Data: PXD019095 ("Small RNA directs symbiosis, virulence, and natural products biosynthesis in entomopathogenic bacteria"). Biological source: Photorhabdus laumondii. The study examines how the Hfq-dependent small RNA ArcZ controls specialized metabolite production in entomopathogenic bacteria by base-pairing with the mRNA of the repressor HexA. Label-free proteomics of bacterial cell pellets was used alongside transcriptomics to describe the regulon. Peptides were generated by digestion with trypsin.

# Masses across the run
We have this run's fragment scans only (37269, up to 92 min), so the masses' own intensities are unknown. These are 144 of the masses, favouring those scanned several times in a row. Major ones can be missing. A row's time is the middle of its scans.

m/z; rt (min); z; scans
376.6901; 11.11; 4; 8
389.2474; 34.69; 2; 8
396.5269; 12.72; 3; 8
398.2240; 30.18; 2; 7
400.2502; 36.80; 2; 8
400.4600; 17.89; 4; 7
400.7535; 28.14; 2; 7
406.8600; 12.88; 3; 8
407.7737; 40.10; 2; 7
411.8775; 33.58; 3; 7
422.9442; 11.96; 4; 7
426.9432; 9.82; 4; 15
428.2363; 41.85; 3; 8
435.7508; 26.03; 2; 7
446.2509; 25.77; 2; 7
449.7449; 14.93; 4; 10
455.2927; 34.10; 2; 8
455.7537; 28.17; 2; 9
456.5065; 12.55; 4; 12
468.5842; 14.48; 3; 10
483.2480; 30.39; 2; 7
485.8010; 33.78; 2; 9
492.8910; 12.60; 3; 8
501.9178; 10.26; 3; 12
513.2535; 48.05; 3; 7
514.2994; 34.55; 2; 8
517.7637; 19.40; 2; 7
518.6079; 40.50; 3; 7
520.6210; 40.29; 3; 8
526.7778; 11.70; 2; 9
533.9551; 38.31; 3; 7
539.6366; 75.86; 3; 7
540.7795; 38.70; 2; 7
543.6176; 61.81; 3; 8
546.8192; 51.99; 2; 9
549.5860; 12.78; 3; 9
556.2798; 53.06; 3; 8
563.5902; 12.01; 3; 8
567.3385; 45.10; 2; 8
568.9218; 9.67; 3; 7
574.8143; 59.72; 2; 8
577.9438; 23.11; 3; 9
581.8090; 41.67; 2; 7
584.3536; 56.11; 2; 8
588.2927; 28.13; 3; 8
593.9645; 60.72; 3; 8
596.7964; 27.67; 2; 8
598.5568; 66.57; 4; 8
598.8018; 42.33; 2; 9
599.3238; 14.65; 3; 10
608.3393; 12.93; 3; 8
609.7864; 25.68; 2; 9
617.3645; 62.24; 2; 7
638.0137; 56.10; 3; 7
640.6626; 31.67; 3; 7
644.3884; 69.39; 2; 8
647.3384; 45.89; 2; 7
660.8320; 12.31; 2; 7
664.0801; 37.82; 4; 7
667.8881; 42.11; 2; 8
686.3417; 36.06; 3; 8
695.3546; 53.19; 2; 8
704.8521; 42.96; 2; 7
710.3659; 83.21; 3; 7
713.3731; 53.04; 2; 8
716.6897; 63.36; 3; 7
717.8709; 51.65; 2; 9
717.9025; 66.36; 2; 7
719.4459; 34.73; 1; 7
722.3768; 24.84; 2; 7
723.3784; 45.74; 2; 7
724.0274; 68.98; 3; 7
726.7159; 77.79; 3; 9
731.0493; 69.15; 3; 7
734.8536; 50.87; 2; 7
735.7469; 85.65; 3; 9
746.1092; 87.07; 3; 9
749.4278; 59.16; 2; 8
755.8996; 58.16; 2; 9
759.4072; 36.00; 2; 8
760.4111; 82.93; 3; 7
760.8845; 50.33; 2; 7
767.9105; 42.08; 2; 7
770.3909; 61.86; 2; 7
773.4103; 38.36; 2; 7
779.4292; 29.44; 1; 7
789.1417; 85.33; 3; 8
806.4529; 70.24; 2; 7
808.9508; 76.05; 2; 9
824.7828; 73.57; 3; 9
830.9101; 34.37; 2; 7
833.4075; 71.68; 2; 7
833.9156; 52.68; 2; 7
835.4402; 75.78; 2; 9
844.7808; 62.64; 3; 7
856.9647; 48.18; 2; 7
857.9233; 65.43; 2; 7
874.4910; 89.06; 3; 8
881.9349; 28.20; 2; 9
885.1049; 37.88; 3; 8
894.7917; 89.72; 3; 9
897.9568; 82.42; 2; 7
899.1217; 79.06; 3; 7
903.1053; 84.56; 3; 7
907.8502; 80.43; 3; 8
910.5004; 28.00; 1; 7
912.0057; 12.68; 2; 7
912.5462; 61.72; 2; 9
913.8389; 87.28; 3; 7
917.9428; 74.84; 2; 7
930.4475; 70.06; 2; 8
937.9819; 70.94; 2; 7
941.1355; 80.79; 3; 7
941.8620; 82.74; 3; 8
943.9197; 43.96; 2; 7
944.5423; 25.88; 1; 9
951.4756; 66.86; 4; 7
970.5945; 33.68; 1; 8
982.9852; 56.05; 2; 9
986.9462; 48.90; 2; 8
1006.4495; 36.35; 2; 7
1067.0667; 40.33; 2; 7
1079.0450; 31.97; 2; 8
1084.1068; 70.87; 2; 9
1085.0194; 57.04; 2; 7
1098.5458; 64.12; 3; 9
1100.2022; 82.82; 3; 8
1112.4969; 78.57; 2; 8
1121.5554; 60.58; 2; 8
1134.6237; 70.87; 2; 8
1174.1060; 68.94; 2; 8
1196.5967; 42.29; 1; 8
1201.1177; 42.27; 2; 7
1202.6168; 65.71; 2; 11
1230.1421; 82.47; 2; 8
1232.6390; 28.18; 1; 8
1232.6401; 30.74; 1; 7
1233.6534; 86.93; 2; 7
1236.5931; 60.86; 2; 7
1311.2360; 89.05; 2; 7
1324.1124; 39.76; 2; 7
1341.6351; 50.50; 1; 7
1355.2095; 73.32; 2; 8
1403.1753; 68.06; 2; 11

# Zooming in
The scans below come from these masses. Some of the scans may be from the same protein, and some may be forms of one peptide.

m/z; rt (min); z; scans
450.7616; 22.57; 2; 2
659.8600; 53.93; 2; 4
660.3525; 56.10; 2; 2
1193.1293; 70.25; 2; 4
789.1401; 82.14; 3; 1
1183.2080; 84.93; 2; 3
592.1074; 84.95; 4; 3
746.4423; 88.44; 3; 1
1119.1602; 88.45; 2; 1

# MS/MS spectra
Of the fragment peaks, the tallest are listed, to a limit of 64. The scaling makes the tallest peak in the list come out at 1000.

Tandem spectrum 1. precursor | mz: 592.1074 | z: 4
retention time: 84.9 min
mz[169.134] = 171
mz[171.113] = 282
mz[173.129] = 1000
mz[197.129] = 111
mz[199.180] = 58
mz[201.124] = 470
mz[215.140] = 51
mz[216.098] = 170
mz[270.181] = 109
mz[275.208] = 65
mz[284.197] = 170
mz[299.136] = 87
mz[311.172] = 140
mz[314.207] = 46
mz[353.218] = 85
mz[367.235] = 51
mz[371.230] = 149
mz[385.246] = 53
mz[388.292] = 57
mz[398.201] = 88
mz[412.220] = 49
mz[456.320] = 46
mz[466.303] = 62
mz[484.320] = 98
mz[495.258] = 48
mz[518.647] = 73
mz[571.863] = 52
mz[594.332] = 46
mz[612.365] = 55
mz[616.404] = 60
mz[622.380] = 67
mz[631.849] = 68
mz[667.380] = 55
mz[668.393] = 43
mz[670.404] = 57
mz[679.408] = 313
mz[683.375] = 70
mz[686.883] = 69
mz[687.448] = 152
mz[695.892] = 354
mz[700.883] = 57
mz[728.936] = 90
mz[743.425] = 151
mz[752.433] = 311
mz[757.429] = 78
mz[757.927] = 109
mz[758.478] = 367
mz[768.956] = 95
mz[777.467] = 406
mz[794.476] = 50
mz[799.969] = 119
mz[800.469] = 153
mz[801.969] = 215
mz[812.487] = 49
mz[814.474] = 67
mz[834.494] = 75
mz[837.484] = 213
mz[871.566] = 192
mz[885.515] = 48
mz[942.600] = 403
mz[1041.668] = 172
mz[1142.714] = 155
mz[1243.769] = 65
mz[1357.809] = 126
What it could be:
1. SLIGIITNPVNTTVAIAAEVLKK (0.99)
Source protein: Malate dehydrogenase (mdh, Q7MYW9)
Peaks accounted for: 275.208 is y2, 388.292 is y3, 616.404 is y5, 687.448 is y6, 758.478 is y7, 871.566 is y8, 942.600 is y9, 1041.668 is y10, 1142.714 is y11, 571.863 is y11²⁺, 1243.769 is y12, 622.380 is y12²⁺, 1357.809 is y13, 679.408 is y13²⁺, 728.936 is y14²⁺, 777.467 is y15²⁺, 518.647 is y15³⁺, 834.494 is y16²⁺, 201.124 is b2, 314.207 is b3, 371.230 is b4, 484.320 is b5, 812.487 is b8, 768.956 is y15-NH3²⁺, 353.218 is b4-H2O, 466.303 is b5-H2O, 794.476 is b8-H2O, 173.129 is a2, 456.320 is a5, 169.134 is int. PV-CO, 171.113 is int. IG, 197.129 is int. PV, 215.140 is int. IT, 216.098 is int. TN, 284.197 is int. LIG, 311.172 is int. NPV, 385.246 is int. GIIT, 412.220 is int. TNPV

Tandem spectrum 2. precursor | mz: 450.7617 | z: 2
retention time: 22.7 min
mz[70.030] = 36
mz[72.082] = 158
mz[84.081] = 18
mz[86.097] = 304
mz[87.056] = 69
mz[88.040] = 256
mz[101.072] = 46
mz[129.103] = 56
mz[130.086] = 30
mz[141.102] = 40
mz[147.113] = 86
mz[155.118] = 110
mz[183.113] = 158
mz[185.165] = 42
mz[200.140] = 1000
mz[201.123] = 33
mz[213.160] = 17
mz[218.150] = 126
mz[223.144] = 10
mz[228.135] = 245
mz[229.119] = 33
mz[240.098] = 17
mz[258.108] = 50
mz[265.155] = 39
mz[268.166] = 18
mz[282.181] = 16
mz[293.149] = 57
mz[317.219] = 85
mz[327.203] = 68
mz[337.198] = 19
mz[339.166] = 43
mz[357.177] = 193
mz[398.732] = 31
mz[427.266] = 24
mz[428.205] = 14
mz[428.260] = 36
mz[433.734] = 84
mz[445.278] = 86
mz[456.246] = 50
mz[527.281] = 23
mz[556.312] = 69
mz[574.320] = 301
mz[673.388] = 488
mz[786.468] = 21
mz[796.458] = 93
What it could be:
1. NLVEQVAK (0.99)
Source protein: Malate dehydrogenase (mdh, Q7MYW9)
Peaks accounted for: 147.113 is y1, 218.150 is y2, 317.219 is y3, 445.278 is y4, 223.144 is y4²⁺, 574.320 is y5, 673.388 is y6, 337.198 is y6²⁺, 786.468 is y7, 228.135 is b2, 327.203 is b3, 456.246 is b4, 129.103 is y1-H2O, 130.086 is y1-NH3, 201.123 is y2-NH3, 427.266 is y4-H2O, 556.312 is y5-H2O, 87.056 is a1, 200.140 is a2, 185.165 is int. LV-CO, 213.160 is int. LV, 229.119 is int. VE, 240.098 is int. EQ-H2O, 258.108 is int. EQ, 339.166 is int. VEQ-H2O, 357.177 is int. VEQ, 72.082 is imm(V), 84.081 is imm(K-NH3), 86.097 is imm(L/I), 101.072 is imm(Q)

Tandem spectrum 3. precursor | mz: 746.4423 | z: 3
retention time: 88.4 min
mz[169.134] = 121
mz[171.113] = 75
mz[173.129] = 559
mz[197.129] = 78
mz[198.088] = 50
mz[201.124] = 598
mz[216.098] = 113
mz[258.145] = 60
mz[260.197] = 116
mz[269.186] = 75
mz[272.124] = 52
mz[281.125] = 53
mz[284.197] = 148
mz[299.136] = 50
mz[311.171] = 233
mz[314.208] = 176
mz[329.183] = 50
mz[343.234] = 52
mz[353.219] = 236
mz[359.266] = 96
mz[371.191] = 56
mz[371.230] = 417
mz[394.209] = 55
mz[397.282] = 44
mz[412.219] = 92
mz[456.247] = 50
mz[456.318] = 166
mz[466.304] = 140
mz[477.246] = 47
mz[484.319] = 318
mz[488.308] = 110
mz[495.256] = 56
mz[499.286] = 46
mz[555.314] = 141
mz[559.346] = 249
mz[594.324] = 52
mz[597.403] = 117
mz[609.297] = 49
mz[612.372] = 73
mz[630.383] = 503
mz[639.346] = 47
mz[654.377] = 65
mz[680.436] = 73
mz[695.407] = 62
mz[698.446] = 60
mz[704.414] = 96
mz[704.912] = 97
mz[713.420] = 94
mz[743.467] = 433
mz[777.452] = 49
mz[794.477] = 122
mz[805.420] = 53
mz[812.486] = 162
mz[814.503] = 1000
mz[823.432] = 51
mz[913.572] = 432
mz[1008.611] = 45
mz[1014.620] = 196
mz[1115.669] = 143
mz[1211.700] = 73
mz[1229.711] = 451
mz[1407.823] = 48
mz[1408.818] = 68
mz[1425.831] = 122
Relative to scan 1, the neutral mass is about 128.10 Da lighter. Shared peaks include scan 1's b2, b3, b4 and b8. Moved by the same mass: scan 1's y3 to 260.197 (y2 here), y5 to 488.308 (y4 here), y6 to 559.346 (y5 here), y7 to 630.383 (y6 here), y8 to 743.467 (y7 here).
What it could be:
1. SLIGIITNPVNTTVAIAAEVLK (0.99)
Source protein: Malate dehydrogenase (mdh, Q7MYW9)
Peaks accounted for: 260.197 is y2, 359.266 is y3, 488.308 is y4, 559.346 is y5, 630.383 is y6, 743.467 is y7, 814.503 is y8, 913.572 is y9, 1014.620 is y10, 1115.669 is y11, 1229.711 is y12, 1425.831 is y14, 713.420 is y14²⁺, 201.124 is b2, 314.208 is b3, 371.230 is b4, 597.403 is b6, 698.446 is b7, 812.486 is b8, 1008.611 is b10, 612.372 is y6-H2O, 1211.700 is y12-H2O, 1407.823 is y14-H2O, 1408.818 is y14-NH3, 704.414 is y14-H2O²⁺, 704.912 is y14-NH3²⁺, 353.219 is b4-H2O, 466.304 is b5-H2O, 680.436 is b7-H2O, 794.477 is b8-H2O, 173.129 is a2, 343.234 is a4, 169.134 is int. PV-CO, 171.113 is int. IG, 197.129 is int. PV, 198.088 is int. TN-H2O, 216.098 is int. TN, 272.124 is int. AAE, 284.197 is int. LIG, 311.171 is int. NPV, 329.183 is int. ITN, 371.191 is int. AAEV, 397.282 is int. LIGI, 412.219 is int. TNPV

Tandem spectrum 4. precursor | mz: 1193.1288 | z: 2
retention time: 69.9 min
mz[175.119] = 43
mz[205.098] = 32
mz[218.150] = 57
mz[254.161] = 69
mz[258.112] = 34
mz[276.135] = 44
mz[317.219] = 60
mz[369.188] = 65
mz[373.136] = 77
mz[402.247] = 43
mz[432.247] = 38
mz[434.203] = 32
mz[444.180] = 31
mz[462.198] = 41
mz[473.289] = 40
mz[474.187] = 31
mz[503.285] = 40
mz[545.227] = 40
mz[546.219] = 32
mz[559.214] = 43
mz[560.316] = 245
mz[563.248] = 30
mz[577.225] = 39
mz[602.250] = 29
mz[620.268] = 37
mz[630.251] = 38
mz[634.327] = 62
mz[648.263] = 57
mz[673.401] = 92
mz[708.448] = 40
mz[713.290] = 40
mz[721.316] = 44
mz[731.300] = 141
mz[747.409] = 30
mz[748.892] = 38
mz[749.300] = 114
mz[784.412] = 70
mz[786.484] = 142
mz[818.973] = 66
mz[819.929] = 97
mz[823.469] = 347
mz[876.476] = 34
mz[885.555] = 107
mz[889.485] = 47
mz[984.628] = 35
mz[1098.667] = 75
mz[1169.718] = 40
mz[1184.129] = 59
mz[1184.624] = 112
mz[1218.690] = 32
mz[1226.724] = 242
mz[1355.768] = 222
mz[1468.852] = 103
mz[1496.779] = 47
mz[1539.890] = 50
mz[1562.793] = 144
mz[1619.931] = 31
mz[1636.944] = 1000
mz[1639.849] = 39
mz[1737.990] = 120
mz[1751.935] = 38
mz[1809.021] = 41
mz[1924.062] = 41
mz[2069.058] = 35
What it could be:
1. GFAGEDATPALEGANVVLISAGVAR (0.99)
Source protein: Malate dehydrogenase (mdh, Q7MYW9)
Peaks accounted for: 175.119 is y1, 402.247 is y4, 473.289 is y5, 560.316 is y6, 673.401 is y7, 786.484 is y8, 885.555 is y9, 984.628 is y10, 1098.667 is y11, 1226.724 is y13, 1355.768 is y14, 1468.852 is y15, 1539.890 is y16, 1636.944 is y17, 818.973 is y17²⁺, 1737.990 is y18, 1809.021 is y19, 1924.062 is y20, 205.098 is b2, 276.135 is b3, 462.198 is b5, 577.225 is b6, 648.263 is b7, 559.214 is b6-H2O, 630.251 is b7-H2O, 731.300 is b8-H2O, 434.203 is a5, 620.268 is a7, 1184.129 is precursor-H2O²⁺, 1184.624 is precursor-NH3²⁺, 258.112 is int. AGE, 373.136 is int. AGED

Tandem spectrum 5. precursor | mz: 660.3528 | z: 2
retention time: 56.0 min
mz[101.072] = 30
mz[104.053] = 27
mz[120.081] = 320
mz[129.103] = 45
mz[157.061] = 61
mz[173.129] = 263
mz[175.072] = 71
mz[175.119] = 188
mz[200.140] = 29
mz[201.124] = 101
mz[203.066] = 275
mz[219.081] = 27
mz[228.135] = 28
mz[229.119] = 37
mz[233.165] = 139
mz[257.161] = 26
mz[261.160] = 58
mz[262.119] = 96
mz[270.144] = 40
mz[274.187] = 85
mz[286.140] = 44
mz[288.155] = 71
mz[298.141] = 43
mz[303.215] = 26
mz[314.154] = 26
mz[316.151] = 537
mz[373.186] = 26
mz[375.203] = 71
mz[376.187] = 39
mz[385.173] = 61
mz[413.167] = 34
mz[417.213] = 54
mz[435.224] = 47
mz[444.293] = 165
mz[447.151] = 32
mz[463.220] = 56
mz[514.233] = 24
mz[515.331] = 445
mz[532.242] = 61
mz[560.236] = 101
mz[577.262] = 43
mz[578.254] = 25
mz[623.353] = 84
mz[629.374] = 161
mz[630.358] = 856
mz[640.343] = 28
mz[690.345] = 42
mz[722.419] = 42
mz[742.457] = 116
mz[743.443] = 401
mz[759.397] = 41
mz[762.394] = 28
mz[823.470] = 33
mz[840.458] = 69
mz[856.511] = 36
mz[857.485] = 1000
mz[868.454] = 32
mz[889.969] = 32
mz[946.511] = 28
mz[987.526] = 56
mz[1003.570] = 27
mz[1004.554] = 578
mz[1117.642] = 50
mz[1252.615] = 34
What it could be:
1. SDLFNIN(+0.98)AGIVR (0.99)
Source protein: Malate dehydrogenase (mdh, Q7MYW9)
Peaks accounted for: 175.119 is y1, 274.187 is y2, 444.293 is y4, 515.331 is y5, 630.358 is y6, 743.443 is y7, 857.485 is y8, 1004.554 is y9, 1117.642 is y10, 203.066 is b2, 316.151 is b3, 463.220 is b4, 577.262 is b5, 690.345 is b6, 257.161 is y2-NH3, 840.458 is y8-NH3, 987.526 is y9-NH3, 298.141 is b3-H2O, 560.236 is b5-NH3, 175.072 is a2, 288.155 is a3, 435.224 is a4, 200.140 is int. NI-CO, 201.124 is int. DL-CO, 228.135 is int. NI, 229.119 is int. DL, 233.165 is int. LF-CO, 261.160 is int. LF, 262.119 is int. FN, 375.203 is int. LFN, 376.187 is int. DLF, 120.081 is imm(F)

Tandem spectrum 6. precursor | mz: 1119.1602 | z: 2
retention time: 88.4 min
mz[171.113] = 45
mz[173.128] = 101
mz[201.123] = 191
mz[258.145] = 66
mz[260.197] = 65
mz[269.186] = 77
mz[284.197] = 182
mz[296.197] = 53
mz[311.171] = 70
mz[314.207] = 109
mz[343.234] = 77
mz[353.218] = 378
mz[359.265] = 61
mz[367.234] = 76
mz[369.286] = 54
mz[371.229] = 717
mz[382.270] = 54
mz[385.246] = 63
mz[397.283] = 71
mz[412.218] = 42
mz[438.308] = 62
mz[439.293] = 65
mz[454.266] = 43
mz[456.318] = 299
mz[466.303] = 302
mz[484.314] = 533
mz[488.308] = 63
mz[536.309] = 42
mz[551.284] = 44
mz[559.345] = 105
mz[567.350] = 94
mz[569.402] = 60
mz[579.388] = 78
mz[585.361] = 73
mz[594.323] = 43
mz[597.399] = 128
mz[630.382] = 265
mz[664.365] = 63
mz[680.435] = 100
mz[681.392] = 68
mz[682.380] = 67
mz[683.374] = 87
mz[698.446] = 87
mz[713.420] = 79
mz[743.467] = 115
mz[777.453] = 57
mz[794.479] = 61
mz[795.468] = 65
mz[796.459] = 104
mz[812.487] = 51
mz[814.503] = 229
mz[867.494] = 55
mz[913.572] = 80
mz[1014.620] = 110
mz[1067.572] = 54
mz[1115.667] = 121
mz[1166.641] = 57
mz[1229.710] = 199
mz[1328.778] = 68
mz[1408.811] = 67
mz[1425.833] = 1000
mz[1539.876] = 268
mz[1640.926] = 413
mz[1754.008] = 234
The same neutral mass as scan 3, in a different charge state and at about the same time. The peaks in common include that scan's y7, y8, y9, y10, y11, y12, y14 and y14²⁺.
What it could be:
1. SLIGIITNPVNTTVAIAAEVLK (0.99)
Source protein: Malate dehydrogenase (mdh, Q7MYW9)
Peaks accounted for: 260.197 is y2, 359.265 is y3, 488.308 is y4, 559.345 is y5, 630.382 is y6, 743.467 is y7, 814.503 is y8, 913.572 is y9, 1014.620 is y10, 1115.667 is y11, 1229.710 is y12, 1328.778 is y13, 1425.833 is y14, 713.420 is y14²⁺, 1539.876 is y15, 1640.926 is y16, 1754.008 is y17, 201.123 is b2, 314.207 is b3, 371.229 is b4, 484.314 is b5, 597.399 is b6, 698.446 is b7, 812.487 is b8, 1408.811 is y14-NH3, 296.197 is b3-H2O, 353.218 is b4-H2O, 466.303 is b5-H2O, 579.388 is b6-H2O, 680.435 is b7-H2O, 794.479 is b8-H2O, 795.468 is b8-NH3, 173.128 is a2, 343.234 is a4, 456.318 is a5, 569.402 is a6, 171.113 is int. IG, 284.197 is int. LIG, 311.171 is int. NPV, 385.246 is int. GIIT, 397.283 is int. LIGI, 412.218 is int. TNPV

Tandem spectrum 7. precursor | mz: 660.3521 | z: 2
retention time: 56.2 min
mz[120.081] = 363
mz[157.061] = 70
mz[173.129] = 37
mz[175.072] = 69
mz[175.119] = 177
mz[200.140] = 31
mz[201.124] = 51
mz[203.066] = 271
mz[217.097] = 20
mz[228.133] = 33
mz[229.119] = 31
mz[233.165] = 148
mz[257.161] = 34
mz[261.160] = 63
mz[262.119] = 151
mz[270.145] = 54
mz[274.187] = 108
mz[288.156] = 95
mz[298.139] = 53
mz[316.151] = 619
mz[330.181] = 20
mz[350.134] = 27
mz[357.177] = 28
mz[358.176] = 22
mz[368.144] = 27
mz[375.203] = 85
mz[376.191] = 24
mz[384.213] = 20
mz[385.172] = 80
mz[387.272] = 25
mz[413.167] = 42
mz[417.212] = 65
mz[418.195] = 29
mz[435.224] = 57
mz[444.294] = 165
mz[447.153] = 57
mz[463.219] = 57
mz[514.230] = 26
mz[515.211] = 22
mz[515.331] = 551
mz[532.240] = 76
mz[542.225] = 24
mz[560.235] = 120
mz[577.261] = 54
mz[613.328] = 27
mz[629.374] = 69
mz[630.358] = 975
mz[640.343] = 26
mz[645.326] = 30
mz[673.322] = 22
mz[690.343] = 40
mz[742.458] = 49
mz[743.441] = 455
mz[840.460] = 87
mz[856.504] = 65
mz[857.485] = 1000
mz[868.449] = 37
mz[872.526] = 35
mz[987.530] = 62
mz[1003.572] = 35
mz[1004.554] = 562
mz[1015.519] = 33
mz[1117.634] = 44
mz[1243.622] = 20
Same precursor as scan 5 and at about the same time. Recurring here: that scan's y2, y4, y5, y6, y7, y8, y9 and y10.
What it could be:
1. SDLFNIN(+0.98)AGIVR (0.99)
Source protein: Malate dehydrogenase (mdh, Q7MYW9)
Peaks accounted for: 175.119 is y1, 274.187 is y2, 387.272 is y3, 444.294 is y4, 515.331 is y5, 630.358 is y6, 743.441 is y7, 857.485 is y8, 1004.554 is y9, 1117.634 is y10, 203.066 is b2, 316.151 is b3, 463.219 is b4, 577.261 is b5, 690.343 is b6, 257.161 is y2-NH3, 613.328 is y6-NH3, 840.460 is y8-NH3, 987.530 is y9-NH3, 298.139 is b3-H2O, 560.235 is b5-NH3, 673.322 is b6-NH3, 175.072 is a2, 288.156 is a3, 435.224 is a4, 200.140 is int. NI-CO, 201.124 is int. DL-CO, 228.133 is int. NI, 229.119 is int. DL, 233.165 is int. LF-CO, 261.160 is int. LF, 262.119 is int. FN, 357.177 is int. IN(+0.98)AG, 375.203 is int. LFN, 376.191 is int. DLF, 120.081 is imm(F)

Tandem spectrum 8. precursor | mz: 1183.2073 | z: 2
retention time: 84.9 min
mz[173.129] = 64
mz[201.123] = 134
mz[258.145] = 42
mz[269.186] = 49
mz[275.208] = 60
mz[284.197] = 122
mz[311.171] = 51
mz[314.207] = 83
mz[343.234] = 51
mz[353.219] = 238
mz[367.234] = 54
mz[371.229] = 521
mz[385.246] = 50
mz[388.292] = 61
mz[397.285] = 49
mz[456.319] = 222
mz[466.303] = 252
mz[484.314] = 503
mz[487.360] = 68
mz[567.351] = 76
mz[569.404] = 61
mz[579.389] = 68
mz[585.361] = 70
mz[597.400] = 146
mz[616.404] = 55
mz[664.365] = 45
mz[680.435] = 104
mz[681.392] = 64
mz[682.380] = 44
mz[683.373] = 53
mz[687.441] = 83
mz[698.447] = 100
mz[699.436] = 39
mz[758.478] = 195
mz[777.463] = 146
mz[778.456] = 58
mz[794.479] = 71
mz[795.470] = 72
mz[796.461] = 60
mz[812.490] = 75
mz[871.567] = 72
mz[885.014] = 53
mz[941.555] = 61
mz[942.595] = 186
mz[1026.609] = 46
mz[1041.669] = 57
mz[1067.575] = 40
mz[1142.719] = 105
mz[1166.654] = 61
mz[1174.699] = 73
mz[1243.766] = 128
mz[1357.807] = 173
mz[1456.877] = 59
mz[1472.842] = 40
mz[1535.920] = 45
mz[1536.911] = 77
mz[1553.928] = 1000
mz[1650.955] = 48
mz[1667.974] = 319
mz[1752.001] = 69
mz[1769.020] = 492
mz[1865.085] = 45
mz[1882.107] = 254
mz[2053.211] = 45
The same neutral mass as scan 1, at another charge and at about the same time. Shared peaks include scan 1's y7, y8, y9, y10, y11, y12, y13 and y15²⁺.
What it could be:
1. SLIGIITNPVNTTVAIAAEVLKK (0.99)
Source protein: Malate dehydrogenase (mdh, Q7MYW9)
Peaks accounted for: 275.208 is y2, 388.292 is y3, 487.360 is y4, 616.404 is y5, 687.441 is y6, 758.478 is y7, 871.567 is y8, 942.595 is y9, 1041.669 is y10, 1142.719 is y11, 1243.766 is y12, 1357.807 is y13, 1456.877 is y14, 1553.928 is y15, 777.463 is y15²⁺, 1667.974 is y16, 1769.020 is y17, 885.014 is y17²⁺, 1882.107 is y18, 941.555 is y18²⁺, 1026.609 is y20²⁺, 201.123 is b2, 314.207 is b3, 371.229 is b4, 484.314 is b5, 597.400 is b6, 698.447 is b7, 812.490 is b8, 1535.920 is y15-H2O, 1536.911 is y15-NH3, 1650.955 is y16-NH3, 1752.001 is y17-NH3, 1865.085 is y18-NH3, 353.219 is b4-H2O, 466.303 is b5-H2O, 579.389 is b6-H2O, 680.435 is b7-H2O, 794.479 is b8-H2O, 795.470 is b8-NH3, 173.129 is a2, 343.234 is a4, 456.319 is a5, 569.404 is a6, 1174.699 is precursor-NH3²⁺, 284.197 is int. LIG, 311.171 is int. NPV, 385.246 is int. GIIT, 397.285 is int. LIGI, 796.461 is b8-NH3 isotope

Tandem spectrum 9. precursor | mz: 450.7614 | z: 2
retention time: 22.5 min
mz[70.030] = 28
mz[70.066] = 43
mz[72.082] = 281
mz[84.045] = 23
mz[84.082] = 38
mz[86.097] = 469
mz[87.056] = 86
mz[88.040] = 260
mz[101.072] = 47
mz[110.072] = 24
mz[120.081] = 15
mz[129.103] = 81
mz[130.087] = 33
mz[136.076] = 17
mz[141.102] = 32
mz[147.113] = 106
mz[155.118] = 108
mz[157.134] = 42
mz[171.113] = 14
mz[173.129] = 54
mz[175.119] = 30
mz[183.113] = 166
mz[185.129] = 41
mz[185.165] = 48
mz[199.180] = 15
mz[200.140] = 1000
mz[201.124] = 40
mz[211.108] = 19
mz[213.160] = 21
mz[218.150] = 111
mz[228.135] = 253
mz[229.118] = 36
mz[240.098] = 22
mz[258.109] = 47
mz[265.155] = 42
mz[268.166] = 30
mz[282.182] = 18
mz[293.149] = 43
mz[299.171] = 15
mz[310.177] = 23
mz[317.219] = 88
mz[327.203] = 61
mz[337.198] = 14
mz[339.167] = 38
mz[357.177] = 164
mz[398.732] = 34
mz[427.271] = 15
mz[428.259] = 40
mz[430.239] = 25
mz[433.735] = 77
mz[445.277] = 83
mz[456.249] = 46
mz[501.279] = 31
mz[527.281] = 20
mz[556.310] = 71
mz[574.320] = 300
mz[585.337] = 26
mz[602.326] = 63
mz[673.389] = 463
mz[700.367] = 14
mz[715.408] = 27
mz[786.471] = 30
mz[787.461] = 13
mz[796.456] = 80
The same precursor as scan 2 and at about the same time. Recurring here: scan 2's y1, y2, y3, y4, y5, y6, y6²⁺ and y7.
What it could be:
1. NLVEQVAK (0.99)
Source protein: Malate dehydrogenase (mdh, Q7MYW9)
Peaks accounted for: 147.113 is y1, 218.150 is y2, 317.219 is y3, 445.277 is y4, 574.320 is y5, 673.389 is y6, 337.198 is y6²⁺, 786.471 is y7, 228.135 is b2, 327.203 is b3, 456.249 is b4, 129.103 is y1-H2O, 130.087 is y1-NH3, 201.124 is y2-NH3, 427.271 is y4-H2O, 556.310 is y5-H2O, 211.108 is b2-NH3, 310.177 is b3-NH3, 87.056 is a1, 200.140 is a2, 171.113 is int. VA, 185.165 is int. LV-CO, 213.160 is int. LV, 229.118 is int. VE, 240.098 is int. EQ-H2O, 258.109 is int. EQ, 299.171 is int. QVA, 339.167 is int. VEQ-H2O, 357.177 is int. VEQ, 72.082 is imm(V), 84.045 is imm(E-H2O), 84.082 is imm(K-NH3), 86.097 is imm(L/I), 101.072 is imm(Q)

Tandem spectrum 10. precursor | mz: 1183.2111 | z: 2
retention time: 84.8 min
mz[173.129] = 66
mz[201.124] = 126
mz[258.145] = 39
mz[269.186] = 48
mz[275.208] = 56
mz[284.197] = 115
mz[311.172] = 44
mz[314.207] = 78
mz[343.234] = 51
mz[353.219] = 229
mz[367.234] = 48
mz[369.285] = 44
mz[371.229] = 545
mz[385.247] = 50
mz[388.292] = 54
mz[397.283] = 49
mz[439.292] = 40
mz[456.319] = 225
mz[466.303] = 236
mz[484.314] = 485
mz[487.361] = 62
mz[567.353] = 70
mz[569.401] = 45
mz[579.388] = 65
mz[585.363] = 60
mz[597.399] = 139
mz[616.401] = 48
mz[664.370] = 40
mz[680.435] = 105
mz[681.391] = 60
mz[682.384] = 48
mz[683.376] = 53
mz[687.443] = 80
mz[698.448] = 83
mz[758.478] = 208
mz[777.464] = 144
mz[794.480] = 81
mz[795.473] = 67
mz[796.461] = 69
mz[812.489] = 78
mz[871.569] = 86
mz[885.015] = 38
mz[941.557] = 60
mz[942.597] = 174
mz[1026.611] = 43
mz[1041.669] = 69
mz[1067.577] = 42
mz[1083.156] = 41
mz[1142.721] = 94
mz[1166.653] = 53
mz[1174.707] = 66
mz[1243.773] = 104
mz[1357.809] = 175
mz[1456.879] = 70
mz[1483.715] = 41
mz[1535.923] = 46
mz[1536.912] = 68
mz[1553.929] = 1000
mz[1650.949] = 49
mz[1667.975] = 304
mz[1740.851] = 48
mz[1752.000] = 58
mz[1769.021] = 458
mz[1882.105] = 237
The same neutral mass as scan 1, in a different charge state and at about the same time. The peaks in common include that scan's y7, y8, y9, y10, y11, y12, y13 and y15²⁺.
What it could be:
1. SLIGIITNPVNTTVAIAAEVLKK (0.99)
Source protein: Malate dehydrogenase (mdh, Q7MYW9)
Peaks accounted for: 275.208 is y2, 388.292 is y3, 487.361 is y4, 616.401 is y5, 687.443 is y6, 758.478 is y7, 871.569 is y8, 942.597 is y9, 1041.669 is y10, 1142.721 is y11, 1243.773 is y12, 1357.809 is y13, 1456.879 is y14, 1553.929 is y15, 777.464 is y15²⁺, 1667.975 is y16, 1769.021 is y17, 885.015 is y17²⁺, 1882.105 is y18, 941.557 is y18²⁺, 1026.611 is y20²⁺, 1083.156 is y21²⁺, 201.124 is b2, 314.207 is b3, 371.229 is b4, 484.314 is b5, 597.399 is b6, 698.448 is b7, 812.489 is b8, 1535.923 is y15-H2O, 1536.912 is y15-NH3, 1650.949 is y16-NH3, 1752.000 is y17-NH3, 353.219 is b4-H2O, 466.303 is b5-H2O, 579.388 is b6-H2O, 680.435 is b7-H2O, 794.480 is b8-H2O, 173.129 is a2, 343.234 is a4, 456.319 is a5, 569.401 is a6, 1174.707 is precursor-NH3²⁺, 284.197 is int. LIG, 311.172 is int. NPV, 385.247 is int. GIIT, 397.283 is int. LIGI, 795.473 is b8-H2O isotope

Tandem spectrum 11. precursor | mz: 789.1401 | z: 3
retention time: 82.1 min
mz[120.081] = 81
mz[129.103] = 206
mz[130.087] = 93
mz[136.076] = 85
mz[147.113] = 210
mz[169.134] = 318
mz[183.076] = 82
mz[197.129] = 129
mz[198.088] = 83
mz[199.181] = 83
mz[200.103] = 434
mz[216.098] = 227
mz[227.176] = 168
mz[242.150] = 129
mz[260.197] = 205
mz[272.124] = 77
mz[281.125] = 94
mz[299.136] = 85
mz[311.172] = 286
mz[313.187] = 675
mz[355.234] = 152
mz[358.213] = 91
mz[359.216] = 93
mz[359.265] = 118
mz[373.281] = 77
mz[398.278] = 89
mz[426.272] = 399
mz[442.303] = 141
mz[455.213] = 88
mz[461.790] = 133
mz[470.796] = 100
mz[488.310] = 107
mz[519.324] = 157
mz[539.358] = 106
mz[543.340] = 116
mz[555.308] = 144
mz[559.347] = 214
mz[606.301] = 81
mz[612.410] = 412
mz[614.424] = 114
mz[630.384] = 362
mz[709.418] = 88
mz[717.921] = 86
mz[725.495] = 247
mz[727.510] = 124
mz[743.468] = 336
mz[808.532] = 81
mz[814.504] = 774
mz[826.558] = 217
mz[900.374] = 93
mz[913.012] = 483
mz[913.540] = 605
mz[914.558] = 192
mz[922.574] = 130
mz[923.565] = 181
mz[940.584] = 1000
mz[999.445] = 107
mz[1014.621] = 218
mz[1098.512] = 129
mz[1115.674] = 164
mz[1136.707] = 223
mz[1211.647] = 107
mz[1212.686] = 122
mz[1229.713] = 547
Against scan 6, this peptide measures about 128.09 Da heavier. Shared peaks include scan 6's y4, y5, y6, y7, y8, y10, y11 and y12. Shifted by that mass: scan 6's b3 to 442.303 (b4 here), b5 to 612.410 (b6 here), b6 to 725.495 (b7 here), b8 to 940.584 (b9 here).
What it could be:
1. KSLIGIITNPVNTTVAIAAEVLK (0.99)
Source protein: Malate dehydrogenase (mdh, Q7MYW9)
Peaks accounted for: 147.113 is y1, 260.197 is y2, 359.265 is y3, 488.310 is y4, 559.347 is y5, 630.384 is y6, 743.468 is y7, 814.504 is y8, 1014.621 is y10, 1115.674 is y11, 1229.713 is y12, 442.303 is b4, 612.410 is b6, 725.495 is b7, 940.584 is b9, 470.796 is b9²⁺, 519.324 is b10²⁺, 1136.707 is b11, 129.103 is y1-H2O, 130.087 is y1-NH3, 1212.686 is y12-NH3, 808.532 is b8-H2O, 922.574 is b9-H2O, 923.565 is b9-NH3, 461.790 is b9-H2O²⁺, 717.921 is b14-H2O²⁺, 169.134 is int. PV-CO, 197.129 is int. PV, 198.088 is int. TN-H2O, 199.181 is int. LI-CO, 216.098 is int. TN, 227.176 is int. LI, 272.124 is int. AAE, 311.172 is int. NPV, 355.234 is int. VAIA

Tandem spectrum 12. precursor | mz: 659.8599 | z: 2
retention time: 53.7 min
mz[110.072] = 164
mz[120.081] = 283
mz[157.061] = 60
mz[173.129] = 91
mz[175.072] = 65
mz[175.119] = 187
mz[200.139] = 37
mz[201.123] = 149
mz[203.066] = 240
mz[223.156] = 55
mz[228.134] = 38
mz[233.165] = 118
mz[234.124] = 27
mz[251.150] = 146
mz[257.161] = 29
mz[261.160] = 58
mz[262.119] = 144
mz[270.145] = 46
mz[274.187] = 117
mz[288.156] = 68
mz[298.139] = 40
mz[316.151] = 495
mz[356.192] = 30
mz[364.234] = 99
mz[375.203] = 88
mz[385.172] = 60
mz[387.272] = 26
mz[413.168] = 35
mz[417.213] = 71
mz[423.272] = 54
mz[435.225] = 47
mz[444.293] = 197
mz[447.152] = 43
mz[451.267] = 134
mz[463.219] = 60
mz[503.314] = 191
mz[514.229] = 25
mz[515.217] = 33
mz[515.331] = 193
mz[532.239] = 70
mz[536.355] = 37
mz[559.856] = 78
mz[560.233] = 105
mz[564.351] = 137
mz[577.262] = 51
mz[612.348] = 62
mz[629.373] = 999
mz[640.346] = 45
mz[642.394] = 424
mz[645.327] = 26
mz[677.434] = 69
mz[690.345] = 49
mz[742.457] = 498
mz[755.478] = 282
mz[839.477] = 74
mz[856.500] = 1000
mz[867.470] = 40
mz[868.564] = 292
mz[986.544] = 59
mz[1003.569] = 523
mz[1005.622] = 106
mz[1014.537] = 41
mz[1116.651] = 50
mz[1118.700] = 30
Against scan 7, this peptide measures about 0.98 Da lighter. The peaks in common include that scan's b4, b5, b6, y1, y2, y3, y4 and y5. Moved by the same mass: scan 7's y6 to 629.373, y7 to 742.457, y8 to 856.500, y9 to 1003.569, y10 to 1116.651.
What it could be:
1. SDLFNINAGIVR (0.99)
Source protein: Malate dehydrogenase (mdh, Q7MYW9)
Peaks accounted for: 175.119 is y1, 274.187 is y2, 387.272 is y3, 444.293 is y4, 515.331 is y5, 629.373 is y6, 742.457 is y7, 856.500 is y8, 1003.569 is y9, 1116.651 is y10, 203.066 is b2, 316.151 is b3, 463.219 is b4, 577.262 is b5, 690.345 is b6, 257.161 is y2-NH3, 612.348 is y6-NH3, 839.477 is y8-NH3, 986.544 is y9-NH3, 298.139 is b3-H2O, 560.233 is b5-NH3, 175.072 is a2, 288.156 is a3, 435.225 is a4, 200.139 is int. NI-CO, 228.134 is int. NI, 233.165 is int. LF-CO, 234.124 is int. FN-CO, 261.160 is int. LF, 262.119 is int. FN, 356.192 is int. INAG, 375.203 is int. LFN, 120.081 is imm(F)
Probably co-isolated: TVLHLIPSGILR (2+), giving 201.123 is b2, 451.267 is b4, 564.351 is b5, 642.394 is y6, 677.434 is b6, 755.478 is y7, 868.564 is y8, 1005.622 is y9, 1118.700 is y10

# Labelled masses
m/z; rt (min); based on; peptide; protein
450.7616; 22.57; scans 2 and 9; NLVEQVAK; mdh
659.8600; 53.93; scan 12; SDLFNINAGIVR; mdh
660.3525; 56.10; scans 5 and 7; SDLFNIN(+0.98)AGIVR; mdh
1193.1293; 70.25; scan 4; GFAGEDATPALEGANVVLISAGVAR; mdh
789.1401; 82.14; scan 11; KSLIGIITNPVNTTVAIAAEVLK; mdh
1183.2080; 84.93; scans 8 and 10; SLIGIITNPVNTTVAIAAEVLKK; mdh
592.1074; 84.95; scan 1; SLIGIITNPVNTTVAIAAEVLKK; mdh
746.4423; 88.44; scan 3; SLIGIITNPVNTTVAIAAEVLK; mdh
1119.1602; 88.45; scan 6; SLIGIITNPVNTTVAIAAEVLK; mdh

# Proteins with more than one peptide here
- Scans 1, 2, 3, 4, 5, 6, 7, 8, 9, 10, 11 and 12: 6 peptides of Malate dehydrogenase (mdh, Q7MYW9). These scans cover residues 57-81, 88-107 and 111-134 of its 312 residues.